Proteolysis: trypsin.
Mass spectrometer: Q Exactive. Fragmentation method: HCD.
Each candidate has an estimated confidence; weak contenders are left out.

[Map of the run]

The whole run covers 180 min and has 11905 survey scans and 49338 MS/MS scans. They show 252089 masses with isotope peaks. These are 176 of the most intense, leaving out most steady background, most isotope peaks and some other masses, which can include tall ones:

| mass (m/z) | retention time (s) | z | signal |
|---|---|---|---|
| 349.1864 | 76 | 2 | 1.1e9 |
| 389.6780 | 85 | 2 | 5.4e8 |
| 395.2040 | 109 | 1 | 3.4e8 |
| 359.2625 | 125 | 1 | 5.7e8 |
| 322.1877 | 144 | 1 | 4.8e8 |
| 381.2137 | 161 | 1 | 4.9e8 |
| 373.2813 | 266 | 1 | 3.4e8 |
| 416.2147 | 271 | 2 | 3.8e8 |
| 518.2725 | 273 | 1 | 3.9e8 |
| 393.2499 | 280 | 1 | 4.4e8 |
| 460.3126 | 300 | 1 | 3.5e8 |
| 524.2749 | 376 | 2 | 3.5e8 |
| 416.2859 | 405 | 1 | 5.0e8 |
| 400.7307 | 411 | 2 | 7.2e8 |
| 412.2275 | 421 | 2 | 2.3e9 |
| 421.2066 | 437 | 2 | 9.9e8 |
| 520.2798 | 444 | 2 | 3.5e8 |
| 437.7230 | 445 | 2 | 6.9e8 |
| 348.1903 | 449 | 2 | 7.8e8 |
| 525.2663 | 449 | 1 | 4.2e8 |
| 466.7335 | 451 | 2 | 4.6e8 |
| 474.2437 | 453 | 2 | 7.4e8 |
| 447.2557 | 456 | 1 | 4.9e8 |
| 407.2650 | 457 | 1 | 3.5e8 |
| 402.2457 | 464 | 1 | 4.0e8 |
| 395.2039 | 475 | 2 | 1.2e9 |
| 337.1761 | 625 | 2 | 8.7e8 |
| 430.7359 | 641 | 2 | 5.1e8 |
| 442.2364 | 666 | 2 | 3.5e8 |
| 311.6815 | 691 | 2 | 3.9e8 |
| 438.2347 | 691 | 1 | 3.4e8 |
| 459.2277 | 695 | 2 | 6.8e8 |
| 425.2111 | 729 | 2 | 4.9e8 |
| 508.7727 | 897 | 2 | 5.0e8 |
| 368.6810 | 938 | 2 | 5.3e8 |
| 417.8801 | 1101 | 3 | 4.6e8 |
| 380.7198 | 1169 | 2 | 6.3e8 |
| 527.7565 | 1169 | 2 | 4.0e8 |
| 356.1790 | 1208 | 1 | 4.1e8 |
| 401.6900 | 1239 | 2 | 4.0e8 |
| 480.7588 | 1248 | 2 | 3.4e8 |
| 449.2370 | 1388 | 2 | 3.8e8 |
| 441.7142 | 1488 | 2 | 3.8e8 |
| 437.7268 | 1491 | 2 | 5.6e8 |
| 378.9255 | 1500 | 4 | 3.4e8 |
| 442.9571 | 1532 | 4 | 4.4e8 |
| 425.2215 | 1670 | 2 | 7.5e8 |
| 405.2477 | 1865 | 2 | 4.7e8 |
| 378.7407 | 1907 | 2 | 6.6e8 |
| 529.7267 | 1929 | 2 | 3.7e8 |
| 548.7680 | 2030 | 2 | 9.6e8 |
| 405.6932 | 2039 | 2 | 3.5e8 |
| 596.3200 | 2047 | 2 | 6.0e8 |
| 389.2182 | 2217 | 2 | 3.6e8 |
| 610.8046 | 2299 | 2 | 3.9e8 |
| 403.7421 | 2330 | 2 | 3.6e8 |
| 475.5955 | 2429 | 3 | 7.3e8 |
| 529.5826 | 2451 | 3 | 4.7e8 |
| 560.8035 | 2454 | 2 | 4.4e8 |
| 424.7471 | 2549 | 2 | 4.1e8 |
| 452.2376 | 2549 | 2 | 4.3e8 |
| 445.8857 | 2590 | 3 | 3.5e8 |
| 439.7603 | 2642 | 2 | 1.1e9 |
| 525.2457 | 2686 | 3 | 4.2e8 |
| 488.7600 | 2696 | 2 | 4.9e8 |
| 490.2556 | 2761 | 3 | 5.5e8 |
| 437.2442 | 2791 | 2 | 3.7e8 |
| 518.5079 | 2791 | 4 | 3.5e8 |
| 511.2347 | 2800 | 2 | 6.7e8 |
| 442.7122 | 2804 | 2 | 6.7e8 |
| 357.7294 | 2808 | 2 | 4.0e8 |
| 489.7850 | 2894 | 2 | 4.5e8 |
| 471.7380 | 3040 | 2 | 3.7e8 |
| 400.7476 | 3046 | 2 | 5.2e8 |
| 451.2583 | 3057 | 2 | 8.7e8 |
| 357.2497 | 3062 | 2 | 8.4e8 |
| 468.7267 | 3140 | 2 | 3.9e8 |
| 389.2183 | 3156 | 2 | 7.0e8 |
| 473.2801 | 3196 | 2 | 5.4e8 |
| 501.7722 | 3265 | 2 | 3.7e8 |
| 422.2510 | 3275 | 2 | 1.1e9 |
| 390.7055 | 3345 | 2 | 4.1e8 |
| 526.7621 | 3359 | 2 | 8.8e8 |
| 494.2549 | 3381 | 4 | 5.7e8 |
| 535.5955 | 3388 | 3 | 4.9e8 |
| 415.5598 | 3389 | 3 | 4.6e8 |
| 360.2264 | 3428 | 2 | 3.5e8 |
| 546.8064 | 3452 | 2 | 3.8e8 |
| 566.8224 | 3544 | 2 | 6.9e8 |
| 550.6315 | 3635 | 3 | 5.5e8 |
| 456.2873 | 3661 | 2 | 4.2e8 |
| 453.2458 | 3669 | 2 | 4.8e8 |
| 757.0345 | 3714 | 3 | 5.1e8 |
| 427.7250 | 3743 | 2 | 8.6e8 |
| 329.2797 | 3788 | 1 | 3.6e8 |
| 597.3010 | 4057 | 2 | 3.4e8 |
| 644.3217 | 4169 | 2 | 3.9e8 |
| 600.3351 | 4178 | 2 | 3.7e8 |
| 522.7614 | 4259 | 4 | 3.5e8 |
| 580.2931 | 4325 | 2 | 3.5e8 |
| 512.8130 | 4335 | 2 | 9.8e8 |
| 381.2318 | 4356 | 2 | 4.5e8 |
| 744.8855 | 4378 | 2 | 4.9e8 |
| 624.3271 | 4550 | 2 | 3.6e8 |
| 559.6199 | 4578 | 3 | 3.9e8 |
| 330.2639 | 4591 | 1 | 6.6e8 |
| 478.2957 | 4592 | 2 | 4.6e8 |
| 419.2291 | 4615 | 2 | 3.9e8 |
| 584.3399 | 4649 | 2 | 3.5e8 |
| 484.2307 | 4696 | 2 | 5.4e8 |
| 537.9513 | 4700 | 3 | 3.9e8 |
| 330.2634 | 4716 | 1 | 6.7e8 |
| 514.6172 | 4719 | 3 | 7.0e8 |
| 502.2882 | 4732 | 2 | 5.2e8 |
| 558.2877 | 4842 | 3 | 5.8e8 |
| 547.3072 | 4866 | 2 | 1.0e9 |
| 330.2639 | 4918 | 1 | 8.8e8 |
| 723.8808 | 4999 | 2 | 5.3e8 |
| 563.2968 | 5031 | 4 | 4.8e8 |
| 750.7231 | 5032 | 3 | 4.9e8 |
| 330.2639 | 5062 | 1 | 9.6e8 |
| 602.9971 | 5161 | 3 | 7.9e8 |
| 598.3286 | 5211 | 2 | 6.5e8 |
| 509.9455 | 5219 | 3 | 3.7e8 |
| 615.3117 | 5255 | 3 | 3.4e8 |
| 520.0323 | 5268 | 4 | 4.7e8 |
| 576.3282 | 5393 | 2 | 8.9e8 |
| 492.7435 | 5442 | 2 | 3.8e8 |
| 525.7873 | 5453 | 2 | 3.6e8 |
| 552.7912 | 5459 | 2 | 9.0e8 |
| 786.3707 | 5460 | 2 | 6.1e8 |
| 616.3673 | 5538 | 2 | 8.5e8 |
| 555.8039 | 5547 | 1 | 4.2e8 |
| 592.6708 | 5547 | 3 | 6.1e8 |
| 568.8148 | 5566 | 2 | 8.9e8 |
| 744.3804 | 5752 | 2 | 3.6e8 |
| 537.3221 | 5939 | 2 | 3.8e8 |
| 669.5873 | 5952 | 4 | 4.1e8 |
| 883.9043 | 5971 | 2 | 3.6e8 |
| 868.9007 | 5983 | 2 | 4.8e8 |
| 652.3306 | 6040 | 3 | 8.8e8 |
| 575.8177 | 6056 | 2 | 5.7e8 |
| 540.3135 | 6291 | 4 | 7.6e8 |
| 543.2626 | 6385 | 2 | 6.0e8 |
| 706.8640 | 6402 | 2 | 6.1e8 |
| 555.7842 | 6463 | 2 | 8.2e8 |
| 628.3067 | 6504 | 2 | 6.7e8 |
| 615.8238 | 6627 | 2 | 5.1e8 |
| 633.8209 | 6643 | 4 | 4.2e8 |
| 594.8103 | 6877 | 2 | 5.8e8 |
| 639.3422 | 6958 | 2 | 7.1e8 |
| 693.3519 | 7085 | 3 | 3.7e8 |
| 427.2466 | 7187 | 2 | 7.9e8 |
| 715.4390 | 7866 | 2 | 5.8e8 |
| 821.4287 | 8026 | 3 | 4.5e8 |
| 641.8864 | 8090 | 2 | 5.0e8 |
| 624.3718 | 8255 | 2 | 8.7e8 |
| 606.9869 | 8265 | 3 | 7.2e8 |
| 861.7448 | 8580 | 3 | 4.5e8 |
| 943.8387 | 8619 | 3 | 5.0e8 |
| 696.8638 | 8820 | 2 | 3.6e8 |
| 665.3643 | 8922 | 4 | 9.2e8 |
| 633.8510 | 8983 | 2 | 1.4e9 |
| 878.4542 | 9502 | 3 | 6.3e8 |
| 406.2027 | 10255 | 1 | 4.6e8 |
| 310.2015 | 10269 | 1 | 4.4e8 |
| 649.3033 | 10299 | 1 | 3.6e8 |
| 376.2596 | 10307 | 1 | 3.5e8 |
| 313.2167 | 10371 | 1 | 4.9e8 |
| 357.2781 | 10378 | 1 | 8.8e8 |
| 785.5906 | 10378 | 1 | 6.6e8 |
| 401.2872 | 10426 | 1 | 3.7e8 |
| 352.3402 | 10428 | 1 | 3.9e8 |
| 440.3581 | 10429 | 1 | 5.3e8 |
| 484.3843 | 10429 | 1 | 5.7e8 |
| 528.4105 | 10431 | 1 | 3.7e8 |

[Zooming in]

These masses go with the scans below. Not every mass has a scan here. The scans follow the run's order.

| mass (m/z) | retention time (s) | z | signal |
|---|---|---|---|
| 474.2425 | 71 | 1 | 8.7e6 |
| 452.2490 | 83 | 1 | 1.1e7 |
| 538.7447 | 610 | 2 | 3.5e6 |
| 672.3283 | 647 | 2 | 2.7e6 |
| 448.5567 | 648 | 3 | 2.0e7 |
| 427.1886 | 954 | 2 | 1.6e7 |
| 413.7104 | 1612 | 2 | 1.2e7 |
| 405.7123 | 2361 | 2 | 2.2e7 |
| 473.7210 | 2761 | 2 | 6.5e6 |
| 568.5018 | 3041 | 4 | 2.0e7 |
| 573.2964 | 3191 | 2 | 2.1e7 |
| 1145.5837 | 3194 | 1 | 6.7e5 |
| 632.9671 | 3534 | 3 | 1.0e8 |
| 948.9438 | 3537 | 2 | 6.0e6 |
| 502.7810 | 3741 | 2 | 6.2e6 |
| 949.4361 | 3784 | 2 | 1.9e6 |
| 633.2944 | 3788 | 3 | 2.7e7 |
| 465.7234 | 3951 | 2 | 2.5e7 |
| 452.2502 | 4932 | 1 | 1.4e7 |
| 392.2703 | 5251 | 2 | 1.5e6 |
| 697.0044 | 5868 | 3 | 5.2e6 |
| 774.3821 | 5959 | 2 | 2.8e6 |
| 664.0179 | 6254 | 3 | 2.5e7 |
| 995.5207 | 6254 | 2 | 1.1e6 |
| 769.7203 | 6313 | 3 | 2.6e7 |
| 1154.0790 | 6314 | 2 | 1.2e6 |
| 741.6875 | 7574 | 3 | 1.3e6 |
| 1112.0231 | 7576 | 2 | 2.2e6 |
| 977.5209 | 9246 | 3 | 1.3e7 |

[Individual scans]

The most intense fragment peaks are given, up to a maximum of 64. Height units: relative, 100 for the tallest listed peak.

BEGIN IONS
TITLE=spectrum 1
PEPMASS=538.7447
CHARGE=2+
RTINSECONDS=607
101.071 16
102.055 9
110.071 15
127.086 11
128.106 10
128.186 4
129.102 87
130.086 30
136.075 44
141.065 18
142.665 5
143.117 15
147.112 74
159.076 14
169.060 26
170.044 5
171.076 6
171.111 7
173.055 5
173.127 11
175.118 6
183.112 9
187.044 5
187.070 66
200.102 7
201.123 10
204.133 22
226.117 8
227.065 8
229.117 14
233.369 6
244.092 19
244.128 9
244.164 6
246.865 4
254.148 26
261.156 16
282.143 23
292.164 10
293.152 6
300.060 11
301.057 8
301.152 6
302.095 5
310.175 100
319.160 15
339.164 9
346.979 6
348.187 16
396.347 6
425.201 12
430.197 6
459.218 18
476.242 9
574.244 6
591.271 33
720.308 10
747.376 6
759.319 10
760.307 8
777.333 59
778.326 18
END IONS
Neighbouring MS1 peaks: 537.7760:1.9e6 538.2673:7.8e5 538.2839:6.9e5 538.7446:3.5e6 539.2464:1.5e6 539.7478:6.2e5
Candidates, best first:
- EGLGEDQSNK | very strong
Explained peaks:
  101.071 immonium Q
  102.055 a1+
  129.102 y1-H2O+
  130.086 y1-NH3+
  143.117 int GL-CO
  147.112 y1+
  159.076 a2+
  169.060 b2-H2O+
  171.111 int GL
  187.070 b2+
  244.092 int DQ
  244.128 y2-NH3+
  261.156 y2+
  282.143 b3-H2O+
  302.095 int GED
  339.164 b4-H2O+
  348.187 y3+
  459.218 y4-NH3+
  476.242 y4+
  574.244 y5-NH3+
  591.271 y5+
  720.308 y6+
  759.319 y7-H2O+
  760.307 y7-NH3+
  777.333 y7+

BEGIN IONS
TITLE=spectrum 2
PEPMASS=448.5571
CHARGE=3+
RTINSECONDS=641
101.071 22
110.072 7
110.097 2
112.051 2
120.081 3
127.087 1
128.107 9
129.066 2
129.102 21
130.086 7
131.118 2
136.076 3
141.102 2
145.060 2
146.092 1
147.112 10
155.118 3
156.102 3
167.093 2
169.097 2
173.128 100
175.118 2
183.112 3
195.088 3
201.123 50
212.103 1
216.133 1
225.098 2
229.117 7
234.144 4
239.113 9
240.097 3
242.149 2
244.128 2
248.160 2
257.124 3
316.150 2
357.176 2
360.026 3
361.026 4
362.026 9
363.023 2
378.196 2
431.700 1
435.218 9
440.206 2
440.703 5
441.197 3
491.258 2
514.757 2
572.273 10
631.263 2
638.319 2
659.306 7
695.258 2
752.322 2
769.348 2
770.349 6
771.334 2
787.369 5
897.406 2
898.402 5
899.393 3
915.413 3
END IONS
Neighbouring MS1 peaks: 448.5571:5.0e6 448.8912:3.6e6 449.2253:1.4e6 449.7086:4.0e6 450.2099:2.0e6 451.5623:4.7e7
Candidates, best first:
- TVDIQQSHGGSSK | very strong
Explained peaks:
  101.071 immonium Q
  110.072 immonium H
  129.102 y1-H2O+
  130.086 y1-NH3+
  145.060 int GS
  147.112 y1+
  167.093 int HG-CO
  173.128 a2+
  183.112 b2-H2O+
  195.088 int HG
  201.123 b2+
  216.133 y2-H2O+
  225.098 int SH
  229.117 int DI
  234.144 y2+
  242.149 int IQ
  257.124 int QQ
  316.150 b3+
  357.176 int DIQ
  378.196 y4+
  435.218 y5+
  514.757 y10++
  572.273 y6+
  659.306 y7+
  769.348 y8-H2O+
  770.349 y8-NH3+
  787.369 y8+
  897.406 y9-H2O+
  898.402 y9-NH3+
  915.413 y9+

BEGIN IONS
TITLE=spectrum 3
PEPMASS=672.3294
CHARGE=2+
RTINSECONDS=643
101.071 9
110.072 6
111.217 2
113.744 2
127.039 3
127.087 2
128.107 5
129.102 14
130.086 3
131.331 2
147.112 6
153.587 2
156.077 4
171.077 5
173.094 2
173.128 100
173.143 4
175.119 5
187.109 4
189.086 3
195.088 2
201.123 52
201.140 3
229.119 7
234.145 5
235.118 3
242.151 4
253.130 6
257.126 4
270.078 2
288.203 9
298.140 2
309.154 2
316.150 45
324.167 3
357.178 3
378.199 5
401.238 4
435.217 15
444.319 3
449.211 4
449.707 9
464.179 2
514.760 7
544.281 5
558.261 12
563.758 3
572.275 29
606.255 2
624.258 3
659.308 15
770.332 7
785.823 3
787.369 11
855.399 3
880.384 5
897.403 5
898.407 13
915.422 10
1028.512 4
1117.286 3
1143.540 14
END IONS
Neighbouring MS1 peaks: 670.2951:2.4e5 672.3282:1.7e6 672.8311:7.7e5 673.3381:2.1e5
Same neutral mass as scan 2, at another charge and at about the same time. Recurring here: that scan's y2+, y4+, y5+, y6+, y7+, y8+, y9+ and y10++.
Candidates, best first:
- TVDIQQSHGGSSK | very strong
Explained peaks:
  101.071 immonium Q
  110.072 immonium H
  129.102 y1-H2O+
  130.086 y1-NH3+
  147.112 y1+
  173.128 a2+
  195.088 int HG
  201.123 b2+
  229.119 int DI
  234.145 y2+
  242.151 int IQ
  257.126 int QQ
  298.140 b3-H2O+
  316.150 b3+
  357.178 int DIQ
  378.199 y4+
  435.217 y5+
  449.211 y9-H2O++
  449.707 y9-NH3++
  514.760 y10++
  563.758 y11-NH3++
  572.275 y6+
  659.308 y7+
  770.332 y8-NH3+
  787.369 y8+
  897.403 y9-H2O+
  898.407 y9-NH3+
  915.422 y9+
  1028.512 y10+
  1143.540 y11+

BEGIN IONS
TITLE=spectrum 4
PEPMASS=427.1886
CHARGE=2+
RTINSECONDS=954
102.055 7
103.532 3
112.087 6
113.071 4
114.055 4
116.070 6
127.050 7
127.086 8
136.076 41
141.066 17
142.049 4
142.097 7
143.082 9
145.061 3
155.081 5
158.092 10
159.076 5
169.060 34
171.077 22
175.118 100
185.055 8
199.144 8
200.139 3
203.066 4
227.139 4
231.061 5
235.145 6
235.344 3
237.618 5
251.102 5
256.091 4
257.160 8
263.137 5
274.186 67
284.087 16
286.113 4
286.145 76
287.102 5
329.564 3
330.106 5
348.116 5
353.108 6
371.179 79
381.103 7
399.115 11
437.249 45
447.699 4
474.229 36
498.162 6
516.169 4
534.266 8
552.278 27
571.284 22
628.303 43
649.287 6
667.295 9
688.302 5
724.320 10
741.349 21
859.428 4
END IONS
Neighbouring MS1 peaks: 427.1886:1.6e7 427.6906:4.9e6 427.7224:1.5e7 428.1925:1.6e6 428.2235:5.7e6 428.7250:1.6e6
Candidates, best first:
- EGDDYVR | very strong
Explained peaks:
  102.055 a1+
  112.087 immonium R-NH3
  136.076 immonium Y
  158.092 y1-NH3+
  159.076 a2+
  169.060 b2-H2O+
  175.118 y1+
  203.066 int DD-CO
  231.061 int DD
  235.145 int YV-CO
  257.160 y2-NH3+
  263.137 int YV
  274.186 y2+
  284.087 b3-H2O+
  399.115 b4-H2O+
  437.249 y3+
  534.266 y4-H2O+
  552.278 y4+
  649.287 y5-H2O+
  667.295 y5+
  724.320 y6+

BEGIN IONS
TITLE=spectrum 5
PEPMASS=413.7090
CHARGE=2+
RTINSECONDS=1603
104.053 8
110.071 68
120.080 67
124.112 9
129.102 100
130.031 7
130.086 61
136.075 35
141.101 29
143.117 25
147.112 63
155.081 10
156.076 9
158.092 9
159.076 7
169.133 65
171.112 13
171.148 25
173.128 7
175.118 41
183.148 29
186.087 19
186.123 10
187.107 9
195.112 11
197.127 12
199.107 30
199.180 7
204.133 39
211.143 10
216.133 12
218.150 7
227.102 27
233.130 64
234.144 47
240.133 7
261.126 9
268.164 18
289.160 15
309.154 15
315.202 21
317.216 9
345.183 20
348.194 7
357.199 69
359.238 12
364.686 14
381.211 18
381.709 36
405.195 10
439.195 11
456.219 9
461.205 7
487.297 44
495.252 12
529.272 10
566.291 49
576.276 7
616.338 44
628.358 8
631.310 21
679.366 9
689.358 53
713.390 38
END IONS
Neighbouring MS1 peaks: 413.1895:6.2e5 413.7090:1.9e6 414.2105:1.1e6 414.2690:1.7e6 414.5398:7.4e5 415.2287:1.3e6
Candidates, best first:
- M[Oxidation]LANFSK | very strong
Explained peaks:
  104.053 immonium M
  120.080 immonium F
  129.102 y1-H2O+
  130.086 y1-NH3+
  147.112 y1+
  197.127 b2-CH4SO+
  216.133 y2-H2O+
  233.130 a2+
  234.144 y2+
  261.126 b2+
  268.164 b3-CH4SO+
  381.211 y3+
  381.709 p-CH4SO++
  405.195 p-NH3++
  495.252 y4+
  529.272 b5-CH4SO+
  566.291 y5+

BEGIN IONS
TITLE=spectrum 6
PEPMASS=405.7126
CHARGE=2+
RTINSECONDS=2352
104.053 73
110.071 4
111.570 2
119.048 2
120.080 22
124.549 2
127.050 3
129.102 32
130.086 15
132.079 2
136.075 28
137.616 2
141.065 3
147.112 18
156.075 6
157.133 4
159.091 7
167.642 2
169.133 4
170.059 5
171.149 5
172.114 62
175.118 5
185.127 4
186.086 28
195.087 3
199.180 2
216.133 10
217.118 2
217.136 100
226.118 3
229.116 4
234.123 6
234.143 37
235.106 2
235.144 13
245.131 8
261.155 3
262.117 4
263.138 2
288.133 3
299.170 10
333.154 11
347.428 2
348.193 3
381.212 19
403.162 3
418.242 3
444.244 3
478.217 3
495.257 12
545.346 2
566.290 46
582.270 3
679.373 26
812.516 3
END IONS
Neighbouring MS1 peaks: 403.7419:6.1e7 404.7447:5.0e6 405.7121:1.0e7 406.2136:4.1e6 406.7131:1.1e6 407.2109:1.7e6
Compared with scan 5, this peptide measures about 15.99 Da lighter. Shared peaks include that scan's y1+, y2+, y3+, y4+ and y5+. Shifted by that mass: scan 5's b2+ to 245.131.
Candidates, best first:
- MLANFSK | very strong
Explained peaks:
  104.053 immonium M
  120.080 immonium F
  129.102 y1-H2O+
  130.086 y1-NH3+
  147.112 y1+
  157.133 int LA-CO
  185.127 int LA
  186.086 int AN
  216.133 y2-H2O+
  217.118 y2-NH3+
  217.136 a2+
  234.123 int NF-CO
  234.143 y2+
  235.106 int FS
  245.131 b2+
  262.117 int NF
  299.170 int LAN
  333.154 int ANF
  381.212 y3+
  495.257 y4+
  566.290 y5+
  679.373 y6+

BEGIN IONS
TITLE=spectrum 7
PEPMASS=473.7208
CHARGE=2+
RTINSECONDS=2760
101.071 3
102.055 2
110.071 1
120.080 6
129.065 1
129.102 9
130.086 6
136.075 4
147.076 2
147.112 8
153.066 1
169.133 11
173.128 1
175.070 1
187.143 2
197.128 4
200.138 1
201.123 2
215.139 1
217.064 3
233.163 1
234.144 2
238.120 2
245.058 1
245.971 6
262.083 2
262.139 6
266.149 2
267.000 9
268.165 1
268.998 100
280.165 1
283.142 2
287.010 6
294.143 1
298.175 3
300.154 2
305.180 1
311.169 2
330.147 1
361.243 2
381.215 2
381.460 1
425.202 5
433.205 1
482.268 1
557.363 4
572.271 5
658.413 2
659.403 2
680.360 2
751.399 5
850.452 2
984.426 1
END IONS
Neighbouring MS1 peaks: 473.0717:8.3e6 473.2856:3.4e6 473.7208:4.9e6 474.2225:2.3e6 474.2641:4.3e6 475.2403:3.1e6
Candidates, best first:
- M[Oxidation]NIFYDK | very strong
Explained peaks:
  120.080 immonium F
  129.102 y1-H2O+
  130.086 y1-NH3+
  136.075 immonium Y
  147.112 y1+
  245.058 b2-NH3+
  262.083 b2+
  262.139 y2+
  311.169 b3-CH4SO+
  425.202 y3+
  572.271 y4+

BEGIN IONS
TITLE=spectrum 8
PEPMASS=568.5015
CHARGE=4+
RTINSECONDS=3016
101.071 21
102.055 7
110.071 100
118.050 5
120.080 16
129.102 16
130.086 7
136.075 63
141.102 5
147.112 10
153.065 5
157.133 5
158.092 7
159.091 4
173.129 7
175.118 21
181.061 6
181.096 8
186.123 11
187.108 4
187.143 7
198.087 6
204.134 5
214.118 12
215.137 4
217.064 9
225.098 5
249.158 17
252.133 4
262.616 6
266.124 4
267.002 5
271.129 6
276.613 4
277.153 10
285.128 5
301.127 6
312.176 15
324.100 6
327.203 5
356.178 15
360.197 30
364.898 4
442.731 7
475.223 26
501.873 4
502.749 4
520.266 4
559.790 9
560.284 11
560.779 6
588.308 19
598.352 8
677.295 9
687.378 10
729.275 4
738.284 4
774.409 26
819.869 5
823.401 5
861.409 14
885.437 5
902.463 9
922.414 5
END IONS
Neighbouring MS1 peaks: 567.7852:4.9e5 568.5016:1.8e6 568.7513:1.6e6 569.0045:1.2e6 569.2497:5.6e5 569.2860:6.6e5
Candidates, best first: no reliable match

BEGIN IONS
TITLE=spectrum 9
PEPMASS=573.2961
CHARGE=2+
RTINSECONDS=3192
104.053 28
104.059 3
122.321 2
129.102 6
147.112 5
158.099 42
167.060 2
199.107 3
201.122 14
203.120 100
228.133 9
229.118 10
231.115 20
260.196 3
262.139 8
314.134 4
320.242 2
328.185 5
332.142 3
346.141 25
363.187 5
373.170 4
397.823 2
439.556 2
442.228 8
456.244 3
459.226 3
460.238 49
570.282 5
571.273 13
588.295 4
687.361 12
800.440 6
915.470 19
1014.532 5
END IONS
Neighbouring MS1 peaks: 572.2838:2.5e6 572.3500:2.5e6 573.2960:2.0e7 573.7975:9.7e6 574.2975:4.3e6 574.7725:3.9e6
Candidates, best first:
- MVDIVQPTDK | very strong
Explained peaks:
  104.053 immonium M
  129.102 y1-H2O+
  147.112 y1+
  199.107 int PT
  201.122 int DI-CO
  203.120 a2+
  228.133 int VQ
  229.118 int DI
  231.115 b2+
  262.139 y2+
  314.134 int PTD
  328.185 int VDI
  346.141 b3+
  363.187 y3+
  442.228 y4-H2O+
  456.244 int DIVQ
  459.226 b4+
  460.238 y4+
  570.282 y5-H2O+
  571.273 y5-NH3+
  588.295 y5+
  687.361 y6+
  800.440 y7+
  915.470 y8+
  1014.532 y9+

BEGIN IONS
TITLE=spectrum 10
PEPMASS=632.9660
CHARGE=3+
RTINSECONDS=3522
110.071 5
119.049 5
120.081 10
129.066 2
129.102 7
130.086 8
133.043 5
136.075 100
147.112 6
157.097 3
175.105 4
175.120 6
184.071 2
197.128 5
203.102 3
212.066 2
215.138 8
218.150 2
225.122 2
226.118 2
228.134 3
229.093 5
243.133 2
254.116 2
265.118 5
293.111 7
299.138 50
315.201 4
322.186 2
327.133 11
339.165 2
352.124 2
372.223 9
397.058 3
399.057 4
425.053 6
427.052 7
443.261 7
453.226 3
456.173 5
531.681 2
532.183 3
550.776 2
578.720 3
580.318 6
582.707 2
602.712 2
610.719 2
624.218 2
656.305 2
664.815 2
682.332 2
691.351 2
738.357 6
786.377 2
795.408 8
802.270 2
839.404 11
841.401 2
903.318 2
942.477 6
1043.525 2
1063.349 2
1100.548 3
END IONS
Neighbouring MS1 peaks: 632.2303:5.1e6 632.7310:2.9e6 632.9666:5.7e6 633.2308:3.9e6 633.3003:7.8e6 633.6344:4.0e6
Candidates, best first:
- YYEINNGTFSQHAGPAK | very strong
Explained peaks:
  110.071 immonium H
  120.081 immonium F
  129.066 int AG
  129.102 y1-H2O+
  130.086 y1-NH3+
  136.075 immonium Y
  147.112 y1+
  215.138 int EI-CO
  218.150 y2+
  225.122 int EI-H2O
  226.118 int AGP
  228.134 int IN
  229.093 int NN
  243.133 int EI
  265.118 int YE-CO
  293.111 int YE
  299.138 a2+
  315.201 y3+
  327.133 b2+
  372.223 y4+
  443.261 y5+
  456.173 b3+
  550.776 y11++
  580.318 y6+
  656.305 y13-NH3++
  664.815 y13++
  691.351 y7-NH3+
  795.408 y8+
  942.477 y9+
  1043.525 y10+
  1100.548 y11+

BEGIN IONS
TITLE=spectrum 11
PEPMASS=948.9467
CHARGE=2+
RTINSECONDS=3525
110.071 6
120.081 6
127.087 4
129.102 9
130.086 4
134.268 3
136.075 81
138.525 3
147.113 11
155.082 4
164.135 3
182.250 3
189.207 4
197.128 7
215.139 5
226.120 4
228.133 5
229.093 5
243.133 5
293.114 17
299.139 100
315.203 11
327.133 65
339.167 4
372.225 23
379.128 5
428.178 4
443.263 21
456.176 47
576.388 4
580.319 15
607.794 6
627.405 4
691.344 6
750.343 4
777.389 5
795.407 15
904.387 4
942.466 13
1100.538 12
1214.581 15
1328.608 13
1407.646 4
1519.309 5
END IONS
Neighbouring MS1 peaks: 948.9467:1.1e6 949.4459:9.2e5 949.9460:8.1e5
The same neutral mass as scan 10, in a different charge state and at about the same time. Shared peaks include scan 10's y1+, y3+, y4+, y5+, y6+, y8+, y9+ and y11+.
Candidates, best first:
- YYEINNGTFSQHAGPAK | very strong
Explained peaks:
  110.071 immonium H
  120.081 immonium F
  127.087 int GP-CO
  129.102 y1-H2O+
  130.086 y1-NH3+
  136.075 immonium Y
  147.113 y1+
  155.082 int GP
  215.139 int EI-CO
  226.120 int AGP
  228.133 int IN
  229.093 int NN
  243.133 int EI
  293.114 int YE
  299.139 a2+
  315.203 y3+
  327.133 b2+
  372.225 y4+
  428.178 a3+
  443.263 y5+
  456.176 b3+
  580.319 y6+
  607.794 y12++
  691.344 y7-NH3+
  777.389 y8-H2O+
  795.407 y8+
  942.466 y9+
  1100.538 y11+
  1214.581 y12+
  1328.608 y13+

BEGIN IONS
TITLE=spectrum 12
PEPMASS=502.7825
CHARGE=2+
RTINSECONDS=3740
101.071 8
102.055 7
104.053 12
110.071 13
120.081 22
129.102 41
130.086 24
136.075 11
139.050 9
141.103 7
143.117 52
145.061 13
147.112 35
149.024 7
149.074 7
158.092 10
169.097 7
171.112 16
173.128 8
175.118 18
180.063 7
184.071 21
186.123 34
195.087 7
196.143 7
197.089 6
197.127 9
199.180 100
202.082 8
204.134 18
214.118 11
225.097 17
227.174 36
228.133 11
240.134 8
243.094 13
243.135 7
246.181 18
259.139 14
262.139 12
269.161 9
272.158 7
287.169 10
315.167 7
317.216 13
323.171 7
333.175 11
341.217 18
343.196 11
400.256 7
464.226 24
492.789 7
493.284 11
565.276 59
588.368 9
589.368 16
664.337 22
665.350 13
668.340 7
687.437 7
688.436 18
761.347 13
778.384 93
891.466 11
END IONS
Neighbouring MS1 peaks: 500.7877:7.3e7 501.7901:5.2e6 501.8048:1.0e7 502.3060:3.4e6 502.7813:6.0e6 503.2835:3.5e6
Candidates, best first:
- LLNVTGMTR | strong
Explained peaks:
  104.053 immonium M
  158.092 y1-NH3+
  175.118 y1+
  199.180 a2+
  227.174 b2+
  259.139 y2-NH3+
  315.167 int NVT
  341.217 b3+
  464.226 y4+
  565.276 y5+
  664.337 y6+
  778.384 y7+
  891.466 y8+

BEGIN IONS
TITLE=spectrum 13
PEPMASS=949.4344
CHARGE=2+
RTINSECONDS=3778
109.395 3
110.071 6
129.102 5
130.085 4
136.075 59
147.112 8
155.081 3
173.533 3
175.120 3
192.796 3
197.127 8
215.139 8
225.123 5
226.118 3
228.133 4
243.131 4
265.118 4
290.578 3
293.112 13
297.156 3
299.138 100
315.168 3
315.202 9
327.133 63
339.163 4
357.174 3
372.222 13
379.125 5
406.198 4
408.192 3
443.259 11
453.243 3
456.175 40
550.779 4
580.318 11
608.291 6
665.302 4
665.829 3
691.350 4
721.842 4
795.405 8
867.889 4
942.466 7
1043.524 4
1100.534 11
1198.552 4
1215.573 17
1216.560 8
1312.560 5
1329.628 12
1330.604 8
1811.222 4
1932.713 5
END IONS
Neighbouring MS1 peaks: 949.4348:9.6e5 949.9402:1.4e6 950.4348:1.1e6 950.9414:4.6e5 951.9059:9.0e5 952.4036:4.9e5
Relative to scan 11, this peptide measures about 0.98 Da heavier. Recurring here: that scan's y1+, y3+, y4+, y5+, y6+, y8+, y9+ and y11+. Moved by the same mass, divided by the ion's charge: scan 11's y12+ to 1215.573, y12++ to 608.291.
Candidates, best first:
- YYEINN[Deamidated]GTFSQHAGPAK | very strong
Explained peaks:
  110.071 immonium H
  129.102 y1-H2O+
  130.085 y1-NH3+
  136.075 immonium Y
  147.112 y1+
  155.081 int GP
  215.139 int EI-CO
  225.123 int EI-H2O
  226.118 int AGP
  228.133 int IN
  243.131 int EI
  265.118 int YE-CO
  293.112 int YE
  297.156 int AGPA
  299.138 a2+
  315.202 y3+
  327.133 b2+
  339.163 int EIN-H2O
  357.174 int EIN
  372.222 y4+
  406.198 int YEI
  443.259 y5+
  456.175 b3+
  550.779 y11++
  580.318 y6+
  608.291 y12++
  665.302 y13++
  691.350 y7-NH3+
  721.842 y14++
  795.405 y8+
  942.466 y9+
  1043.524 y10+
  1100.534 y11+
  1198.552 y12-NH3+
  1215.573 y12+
  1329.628 y13+

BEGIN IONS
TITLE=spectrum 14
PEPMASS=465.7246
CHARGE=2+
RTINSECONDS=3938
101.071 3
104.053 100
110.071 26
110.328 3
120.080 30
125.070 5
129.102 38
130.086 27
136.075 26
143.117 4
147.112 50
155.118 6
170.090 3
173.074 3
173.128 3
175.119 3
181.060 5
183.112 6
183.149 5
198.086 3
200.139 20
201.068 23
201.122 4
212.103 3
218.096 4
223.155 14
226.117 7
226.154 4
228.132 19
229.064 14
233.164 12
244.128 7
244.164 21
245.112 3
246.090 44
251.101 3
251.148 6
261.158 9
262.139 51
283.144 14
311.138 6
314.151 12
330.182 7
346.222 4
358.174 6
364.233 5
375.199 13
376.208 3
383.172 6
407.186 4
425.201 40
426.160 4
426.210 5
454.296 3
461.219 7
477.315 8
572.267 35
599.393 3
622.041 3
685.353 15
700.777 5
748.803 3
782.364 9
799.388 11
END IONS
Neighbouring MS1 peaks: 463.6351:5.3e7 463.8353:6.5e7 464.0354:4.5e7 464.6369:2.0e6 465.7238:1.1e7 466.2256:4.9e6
Against scan 7, this peptide measures about 15.99 Da lighter. The peaks in common include that scan's y1+, y2+, y3+ and y4+. Moved by the same mass: that scan's b2+ to 246.090.
Candidates, best first:
- MNIFYDK | very strong
Explained peaks:
  104.053 immonium M
  120.080 immonium F
  129.102 y1-H2O+
  130.086 y1-NH3+
  136.075 immonium Y
  147.112 y1+
  200.139 int NI-CO
  218.096 a2+
  228.132 int NI
  229.064 b2-NH3+
  233.164 int IF-CO
  244.128 y2-H2O+
  245.112 y2-NH3+
  246.090 b2+
  261.158 int IF
  262.139 y2+
  283.144 int FY-CO
  311.138 int FY
  375.199 int NIF
  407.186 y3-H2O+
  425.201 y3+
  572.267 y4+
  685.353 y5+
  782.364 y6-NH3+
  799.388 y6+

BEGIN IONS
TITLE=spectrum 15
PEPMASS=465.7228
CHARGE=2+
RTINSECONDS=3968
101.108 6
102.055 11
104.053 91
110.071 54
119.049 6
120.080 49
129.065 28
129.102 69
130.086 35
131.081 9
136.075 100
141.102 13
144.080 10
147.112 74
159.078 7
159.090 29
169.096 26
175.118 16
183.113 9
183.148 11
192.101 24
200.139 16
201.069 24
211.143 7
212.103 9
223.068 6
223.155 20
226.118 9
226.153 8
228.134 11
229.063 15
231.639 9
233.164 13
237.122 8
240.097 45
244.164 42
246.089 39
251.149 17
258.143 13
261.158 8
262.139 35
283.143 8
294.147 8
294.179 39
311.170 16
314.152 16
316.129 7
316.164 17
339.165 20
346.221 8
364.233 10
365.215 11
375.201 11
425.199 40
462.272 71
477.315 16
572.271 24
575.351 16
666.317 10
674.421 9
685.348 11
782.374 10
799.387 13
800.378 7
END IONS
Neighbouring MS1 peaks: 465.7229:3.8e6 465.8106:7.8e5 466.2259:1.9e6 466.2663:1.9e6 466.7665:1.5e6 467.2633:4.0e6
Same precursor as scan 14. Recurring here: scan 14's b2+, y1+, y2+, y3+, y4+, y5+ and y6+.
Candidates, best first:
- MNIFYDK | very strong
Explained peaks:
  101.108 immonium K
  104.053 immonium M
  120.080 immonium F
  129.102 y1-H2O+
  130.086 y1-NH3+
  136.075 immonium Y
  147.112 y1+
  229.063 b2-NH3+
  246.089 b2+
  262.139 y2+
  375.201 int NIF
  425.199 y3+
  572.271 y4+
  685.348 y5+
  782.374 y6-NH3+
  799.387 y6+

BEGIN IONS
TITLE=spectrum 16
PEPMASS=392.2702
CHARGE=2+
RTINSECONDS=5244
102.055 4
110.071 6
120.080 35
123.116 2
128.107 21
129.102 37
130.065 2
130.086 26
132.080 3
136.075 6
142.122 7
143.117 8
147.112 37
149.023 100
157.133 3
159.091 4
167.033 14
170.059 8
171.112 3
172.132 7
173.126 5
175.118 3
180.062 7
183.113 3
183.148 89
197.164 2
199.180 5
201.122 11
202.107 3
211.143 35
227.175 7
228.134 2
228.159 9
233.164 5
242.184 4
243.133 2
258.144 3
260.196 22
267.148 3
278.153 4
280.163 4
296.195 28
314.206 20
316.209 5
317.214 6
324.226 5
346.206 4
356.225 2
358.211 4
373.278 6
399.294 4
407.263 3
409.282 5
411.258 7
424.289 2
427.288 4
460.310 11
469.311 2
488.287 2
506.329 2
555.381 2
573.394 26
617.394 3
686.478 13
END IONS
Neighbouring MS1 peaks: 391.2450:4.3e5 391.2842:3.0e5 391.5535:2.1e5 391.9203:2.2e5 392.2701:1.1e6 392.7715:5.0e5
Candidates, best first:
- PLLLSIK | weak
- IPLSILK | very weak
Explained peaks under the best match:
  129.102 y1-H2O+
  130.086 y1-NH3+
  147.112 y1+
  183.148 a2+
  211.143 b2+
  242.184 y2-H2O+
  260.196 y2+
  296.195 int LLS-H2O
  314.206 int LLS
  324.226 b3+
  427.288 int LLLS
  460.310 y4+
  506.329 b5-H2O+
  555.381 y5-H2O+
  573.394 y5+
  686.478 y6+

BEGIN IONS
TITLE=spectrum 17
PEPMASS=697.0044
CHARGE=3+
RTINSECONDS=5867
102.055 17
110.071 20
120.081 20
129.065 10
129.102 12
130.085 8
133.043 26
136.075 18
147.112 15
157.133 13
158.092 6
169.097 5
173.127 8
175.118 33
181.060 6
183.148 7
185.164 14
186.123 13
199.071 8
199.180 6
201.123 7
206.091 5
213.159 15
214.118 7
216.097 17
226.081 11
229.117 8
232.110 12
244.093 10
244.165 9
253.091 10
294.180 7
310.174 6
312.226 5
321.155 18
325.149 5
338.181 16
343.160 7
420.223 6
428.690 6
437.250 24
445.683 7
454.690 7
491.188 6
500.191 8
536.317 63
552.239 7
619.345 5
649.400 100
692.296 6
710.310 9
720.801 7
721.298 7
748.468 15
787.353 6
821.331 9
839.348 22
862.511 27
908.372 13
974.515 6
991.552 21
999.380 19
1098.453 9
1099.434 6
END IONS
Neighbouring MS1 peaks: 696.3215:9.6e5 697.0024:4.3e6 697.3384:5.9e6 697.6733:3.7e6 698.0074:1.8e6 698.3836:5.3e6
Candidates, best first:
- ALDHDGTEC[Carbamidomethyl]VENVIVVYR | very strong
Explained peaks:
  102.055 immonium E
  110.071 immonium H
  133.043 immonium C(cam)
  136.075 immonium Y
  157.133 a2+
  158.092 y1-NH3+
  175.118 y1+
  185.164 int VI-CO
  186.123 int NV-CO
  201.123 int LD-CO
  213.159 int VI
  214.118 int NV
  216.097 int EN-CO
  226.081 int EN-H2O
  229.117 int LD
  244.093 int EN
  253.091 int DH
  312.226 int VIV
  321.155 y2-NH3+
  325.149 int VEN-H2O
  338.181 y2+
  343.160 int VEN
  420.223 y3-NH3+
  437.250 y3+
  491.188 b9-H2O++
  500.191 b9++
  536.317 y4+
  552.239 b5+
  649.400 y5+
  692.296 b7-H2O+
  710.310 b7+
  720.801 b13++
  721.298 b13++ isotope
  748.468 y6+
  821.331 b8-H2O+
  839.348 b8+
  862.511 y7+
  991.552 y8+
  999.380 b9+
  1098.453 b10+

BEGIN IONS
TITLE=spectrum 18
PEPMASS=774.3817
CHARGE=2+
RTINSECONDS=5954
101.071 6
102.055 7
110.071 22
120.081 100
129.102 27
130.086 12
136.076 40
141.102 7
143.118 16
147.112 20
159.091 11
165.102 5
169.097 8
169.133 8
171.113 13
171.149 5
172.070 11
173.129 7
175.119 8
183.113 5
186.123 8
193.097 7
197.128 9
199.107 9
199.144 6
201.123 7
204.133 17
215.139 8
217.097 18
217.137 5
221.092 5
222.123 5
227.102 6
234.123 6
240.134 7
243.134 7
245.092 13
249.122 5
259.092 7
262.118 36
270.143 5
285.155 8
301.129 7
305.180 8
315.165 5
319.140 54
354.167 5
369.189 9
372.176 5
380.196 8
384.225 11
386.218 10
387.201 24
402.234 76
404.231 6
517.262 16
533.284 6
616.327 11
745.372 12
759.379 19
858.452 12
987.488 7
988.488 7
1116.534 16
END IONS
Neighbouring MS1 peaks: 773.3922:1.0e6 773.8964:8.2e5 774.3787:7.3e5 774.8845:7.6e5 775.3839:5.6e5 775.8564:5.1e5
Candidates, best first:
- FNGIEELEVDPTGK | very strong
Explained peaks:
  102.055 immonium E
  120.081 immonium F
  129.102 y1-H2O+
  130.086 y1-NH3+
  143.118 int GI-CO
  147.112 y1+
  171.113 int GI
  172.070 int NG
  186.123 y2-H2O+
  199.107 int PT
  204.133 y2+
  215.139 int IE-CO
  234.123 a2+
  243.134 int IE
  245.092 b2-NH3+
  259.092 int EE
  262.118 b2+
  285.155 int NGI
  301.129 b3-H2O+
  305.180 y3+
  319.140 b3+
  354.167 int IEE-H2O
  372.176 int IEE
  384.225 y4-H2O+
  402.234 y4+
  517.262 y5+
  616.327 y6+
  745.372 y7+
  858.452 y8+
  987.488 y9+
  988.488 y9+ isotope
  1116.534 y10+

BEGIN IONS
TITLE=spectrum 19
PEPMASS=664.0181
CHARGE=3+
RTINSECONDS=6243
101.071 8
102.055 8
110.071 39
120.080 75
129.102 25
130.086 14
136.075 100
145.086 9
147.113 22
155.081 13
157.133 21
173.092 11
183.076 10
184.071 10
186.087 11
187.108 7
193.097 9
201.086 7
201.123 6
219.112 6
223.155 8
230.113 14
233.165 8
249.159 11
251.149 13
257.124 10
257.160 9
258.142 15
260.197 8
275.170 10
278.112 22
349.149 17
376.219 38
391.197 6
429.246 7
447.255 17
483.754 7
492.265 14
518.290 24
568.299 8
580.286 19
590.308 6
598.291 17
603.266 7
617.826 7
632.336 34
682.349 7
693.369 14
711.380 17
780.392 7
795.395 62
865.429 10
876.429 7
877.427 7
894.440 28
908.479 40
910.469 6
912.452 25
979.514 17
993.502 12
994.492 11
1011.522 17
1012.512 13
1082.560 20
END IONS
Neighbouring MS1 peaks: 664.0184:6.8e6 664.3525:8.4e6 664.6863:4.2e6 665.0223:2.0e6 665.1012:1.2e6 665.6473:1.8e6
Candidates, best first:
- EAFLHISNVAIYNAATQK | very strong
Explained peaks:
  101.071 immonium Q
  102.055 a1+
  110.071 immonium H
  120.080 immonium F
  129.102 y1-H2O+
  130.086 y1-NH3+
  136.075 immonium Y
  147.113 y1+
  173.092 a2+
  183.076 b2-H2O+
  186.087 int NA
  201.086 b2+
  201.123 int IS
  219.112 int AF
  223.155 int LH-CO
  230.113 int TQ
  251.149 int LH
  257.124 int NAA
  257.160 y2-H2O+
  258.142 y2-NH3+
  275.170 y2+
  278.112 int YN
  349.149 int YNA
  376.219 y3+
  391.197 int IYN
  429.246 y4-H2O+
  447.255 y4+
  518.290 y5+
  580.286 b5-H2O+
  598.291 b5+
  632.336 y6+
  693.369 b6-H2O+
  711.380 b6+
  780.392 b7-H2O+
  795.395 y7+
  894.440 b8-H2O+
  908.479 y8+
  912.452 b8+
  979.514 y9+
  993.502 b9-H2O+
  994.492 b9-NH3+
  1011.522 b9+
  1082.560 b10+

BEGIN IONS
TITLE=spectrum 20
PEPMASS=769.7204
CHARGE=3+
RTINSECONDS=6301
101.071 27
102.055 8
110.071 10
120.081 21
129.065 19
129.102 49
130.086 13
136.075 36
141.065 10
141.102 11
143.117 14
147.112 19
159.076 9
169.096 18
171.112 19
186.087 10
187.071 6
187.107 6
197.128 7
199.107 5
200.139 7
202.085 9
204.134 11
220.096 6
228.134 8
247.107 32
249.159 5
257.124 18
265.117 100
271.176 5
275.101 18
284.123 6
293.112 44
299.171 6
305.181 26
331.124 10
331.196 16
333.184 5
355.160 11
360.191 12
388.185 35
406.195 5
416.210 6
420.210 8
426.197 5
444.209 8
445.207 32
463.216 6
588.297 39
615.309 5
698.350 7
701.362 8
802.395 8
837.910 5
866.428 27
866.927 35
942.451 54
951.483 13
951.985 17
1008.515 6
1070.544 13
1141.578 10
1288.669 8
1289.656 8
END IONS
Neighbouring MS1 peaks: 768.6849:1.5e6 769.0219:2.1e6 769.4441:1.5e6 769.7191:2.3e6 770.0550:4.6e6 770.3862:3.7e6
Candidates, best first:
- EYLGLGASDIFAKPEQPADTGK | very strong
Explained peaks:
  101.071 immonium Q
  102.055 a1+
  120.081 immonium F
  129.065 int GA
  129.102 y1-H2O+
  130.086 y1-NH3+
  136.075 immonium Y
  141.065 int AS-H2O
  141.102 int PA-CO
  143.117 int LG-CO
  147.112 y1+
  159.076 int AS
  169.096 int PA
  171.112 int LG
  187.071 int AD
  187.107 y2-NH3+
  200.139 int AK
  204.134 y2+
  228.134 int GLG
  265.117 a2+
  275.101 b2-H2O+
  284.123 int PAD
  293.112 b2+
  299.171 int GLGA
  305.181 y3+
  331.124 int GASD
  355.160 int PEQ
  388.185 b3-H2O+
  406.195 b3+
  420.210 y4+
  426.197 int EQPA
  445.207 b4-H2O+
  463.216 b4+
  588.297 y6+
  615.309 b6-H2O+
  698.350 y7-H2O+
  701.362 y13++
  802.395 y15++
  837.910 y16++
  866.428 y17++
  866.927 y17++ isotope
  942.451 y9+
  951.483 y19++
  951.985 y19++ isotope
  1070.544 y10+
  1141.578 y11+

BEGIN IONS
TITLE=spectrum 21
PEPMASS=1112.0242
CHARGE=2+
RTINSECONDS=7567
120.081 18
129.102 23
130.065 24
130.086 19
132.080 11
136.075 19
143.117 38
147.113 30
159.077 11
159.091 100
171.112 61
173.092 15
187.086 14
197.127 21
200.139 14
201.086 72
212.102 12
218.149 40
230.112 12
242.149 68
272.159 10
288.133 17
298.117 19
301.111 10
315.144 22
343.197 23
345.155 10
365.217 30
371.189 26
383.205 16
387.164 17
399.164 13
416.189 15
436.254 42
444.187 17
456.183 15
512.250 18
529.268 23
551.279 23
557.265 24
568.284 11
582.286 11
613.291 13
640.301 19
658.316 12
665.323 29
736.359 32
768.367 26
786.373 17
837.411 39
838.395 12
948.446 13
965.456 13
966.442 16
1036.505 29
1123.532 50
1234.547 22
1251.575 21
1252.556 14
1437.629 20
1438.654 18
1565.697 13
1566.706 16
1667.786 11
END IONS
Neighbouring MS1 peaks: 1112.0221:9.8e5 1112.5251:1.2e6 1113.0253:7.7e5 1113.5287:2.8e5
Candidates, best first:
- GLAEWTGAWQSAQTANDAFAK | very strong
Explained peaks:
  120.081 immonium F
  129.102 y1-H2O+
  130.086 y1-NH3+
  143.117 a2+
  147.113 y1+
  159.077 int TG
  159.091 immonium W
  171.112 b2+
  173.092 int TA
  200.139 y2-H2O+
  201.086 int AE
  212.102 int QT-H2O
  218.149 y2+
  230.112 int QT
  242.149 b3+
  288.133 int WT
  301.111 int AND
  315.144 int WQ
  343.197 a4+
  345.155 int WTG
  365.217 y3+
  371.189 b4+
  387.164 int AEW
  416.189 int WTGA
  436.254 y4+
  551.279 y5+
  557.265 b5+
  640.301 b6-H2O+
  658.316 b6+
  665.323 y6+
  736.359 y7+
  768.367 b8-H2O+
  786.373 b8+
  837.411 y8+
  948.446 y9-NH3+
  965.456 y9+
  1036.505 y10+
  1123.532 y11+
  1251.575 y12+

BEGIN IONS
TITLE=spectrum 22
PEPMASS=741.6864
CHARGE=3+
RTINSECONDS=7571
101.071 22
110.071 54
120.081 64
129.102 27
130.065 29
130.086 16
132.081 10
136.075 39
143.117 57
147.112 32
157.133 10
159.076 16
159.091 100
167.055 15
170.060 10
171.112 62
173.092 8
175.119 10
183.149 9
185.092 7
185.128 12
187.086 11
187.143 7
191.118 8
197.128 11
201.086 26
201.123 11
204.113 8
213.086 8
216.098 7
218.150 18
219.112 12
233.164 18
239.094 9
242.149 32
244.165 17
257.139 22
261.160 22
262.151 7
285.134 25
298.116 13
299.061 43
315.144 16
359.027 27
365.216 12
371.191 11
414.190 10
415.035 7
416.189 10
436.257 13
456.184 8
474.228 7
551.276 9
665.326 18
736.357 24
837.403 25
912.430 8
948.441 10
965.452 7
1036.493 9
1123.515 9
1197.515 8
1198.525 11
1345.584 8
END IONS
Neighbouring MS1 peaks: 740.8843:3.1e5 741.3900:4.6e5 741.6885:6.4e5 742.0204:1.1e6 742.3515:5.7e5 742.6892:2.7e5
Same neutral mass as scan 21, at another charge and at about the same time. Recurring here: scan 21's y4+, y5+, y6+, y7+, y8+, y9+, y10+ and y11+.
Candidates, best first:
- GLAEWTGAWQSAQTANDAFAK | very strong
Explained peaks:
  101.071 immonium Q
  120.081 immonium F
  129.102 y1-H2O+
  130.086 y1-NH3+
  143.117 a2+
  147.112 y1+
  157.133 int LA-CO
  159.076 int TG
  159.091 immonium W
  171.112 b2+
  173.092 int TA
  185.128 int LA
  191.118 int AF-CO
  201.086 int AE
  201.123 y2-NH3+
  216.098 int QS
  218.150 y2+
  219.112 int AF
  242.149 b3+
  315.144 int WQ
  365.216 y3+
  371.191 b4+
  416.189 int WTGA
  436.257 y4+
  474.228 y9-H2O++
  551.276 y5+
  665.326 y6+
  736.357 y7+
  837.403 y8+
  948.441 y9-NH3+
  965.452 y9+
  1036.493 y10+
  1123.515 y11+

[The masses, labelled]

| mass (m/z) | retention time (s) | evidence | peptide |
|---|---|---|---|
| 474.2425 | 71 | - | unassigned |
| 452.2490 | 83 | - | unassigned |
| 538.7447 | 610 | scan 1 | EGLGEDQSNK |
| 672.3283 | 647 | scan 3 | TVDIQQSHGGSSK |
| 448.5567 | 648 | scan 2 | TVDIQQSHGGSSK |
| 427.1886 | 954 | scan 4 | EGDDYVR |
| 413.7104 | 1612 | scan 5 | M[Oxidation]LANFSK |
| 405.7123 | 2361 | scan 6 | MLANFSK |
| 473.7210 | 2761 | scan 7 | M[Oxidation]NIFYDK |
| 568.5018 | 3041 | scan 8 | unassigned |
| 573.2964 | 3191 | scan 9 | MVDIVQPTDK |
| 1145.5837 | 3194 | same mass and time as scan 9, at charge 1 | MVDIVQPTDK |
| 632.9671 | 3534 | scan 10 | YYEINNGTFSQHAGPAK |
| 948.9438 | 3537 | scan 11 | YYEINNGTFSQHAGPAK |
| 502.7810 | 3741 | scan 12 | LLNVTGMTR |
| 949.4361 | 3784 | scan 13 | YYEINN[Deamidated]GTFSQHAGPAK |
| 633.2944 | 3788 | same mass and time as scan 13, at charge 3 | YYEINN[Deamidated]GTFSQHAGPAK |
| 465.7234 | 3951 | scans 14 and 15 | MNIFYDK |
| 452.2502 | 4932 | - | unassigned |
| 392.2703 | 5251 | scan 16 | PLLLSIK (only a guess) |
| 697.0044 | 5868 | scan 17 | ALDHDGTEC[Carbamidomethyl]VENVIVVYR |
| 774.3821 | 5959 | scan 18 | FNGIEELEVDPTGK |
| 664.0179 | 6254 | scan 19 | EAFLHISNVAIYNAATQK |
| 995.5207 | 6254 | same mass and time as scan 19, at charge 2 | EAFLHISNVAIYNAATQK |
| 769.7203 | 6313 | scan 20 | EYLGLGASDIFAKPEQPADTGK |
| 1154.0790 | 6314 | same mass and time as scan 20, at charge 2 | EYLGLGASDIFAKPEQPADTGK |
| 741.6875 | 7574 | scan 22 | GLAEWTGAWQSAQTANDAFAK |
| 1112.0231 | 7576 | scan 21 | GLAEWTGAWQSAQTANDAFAK |
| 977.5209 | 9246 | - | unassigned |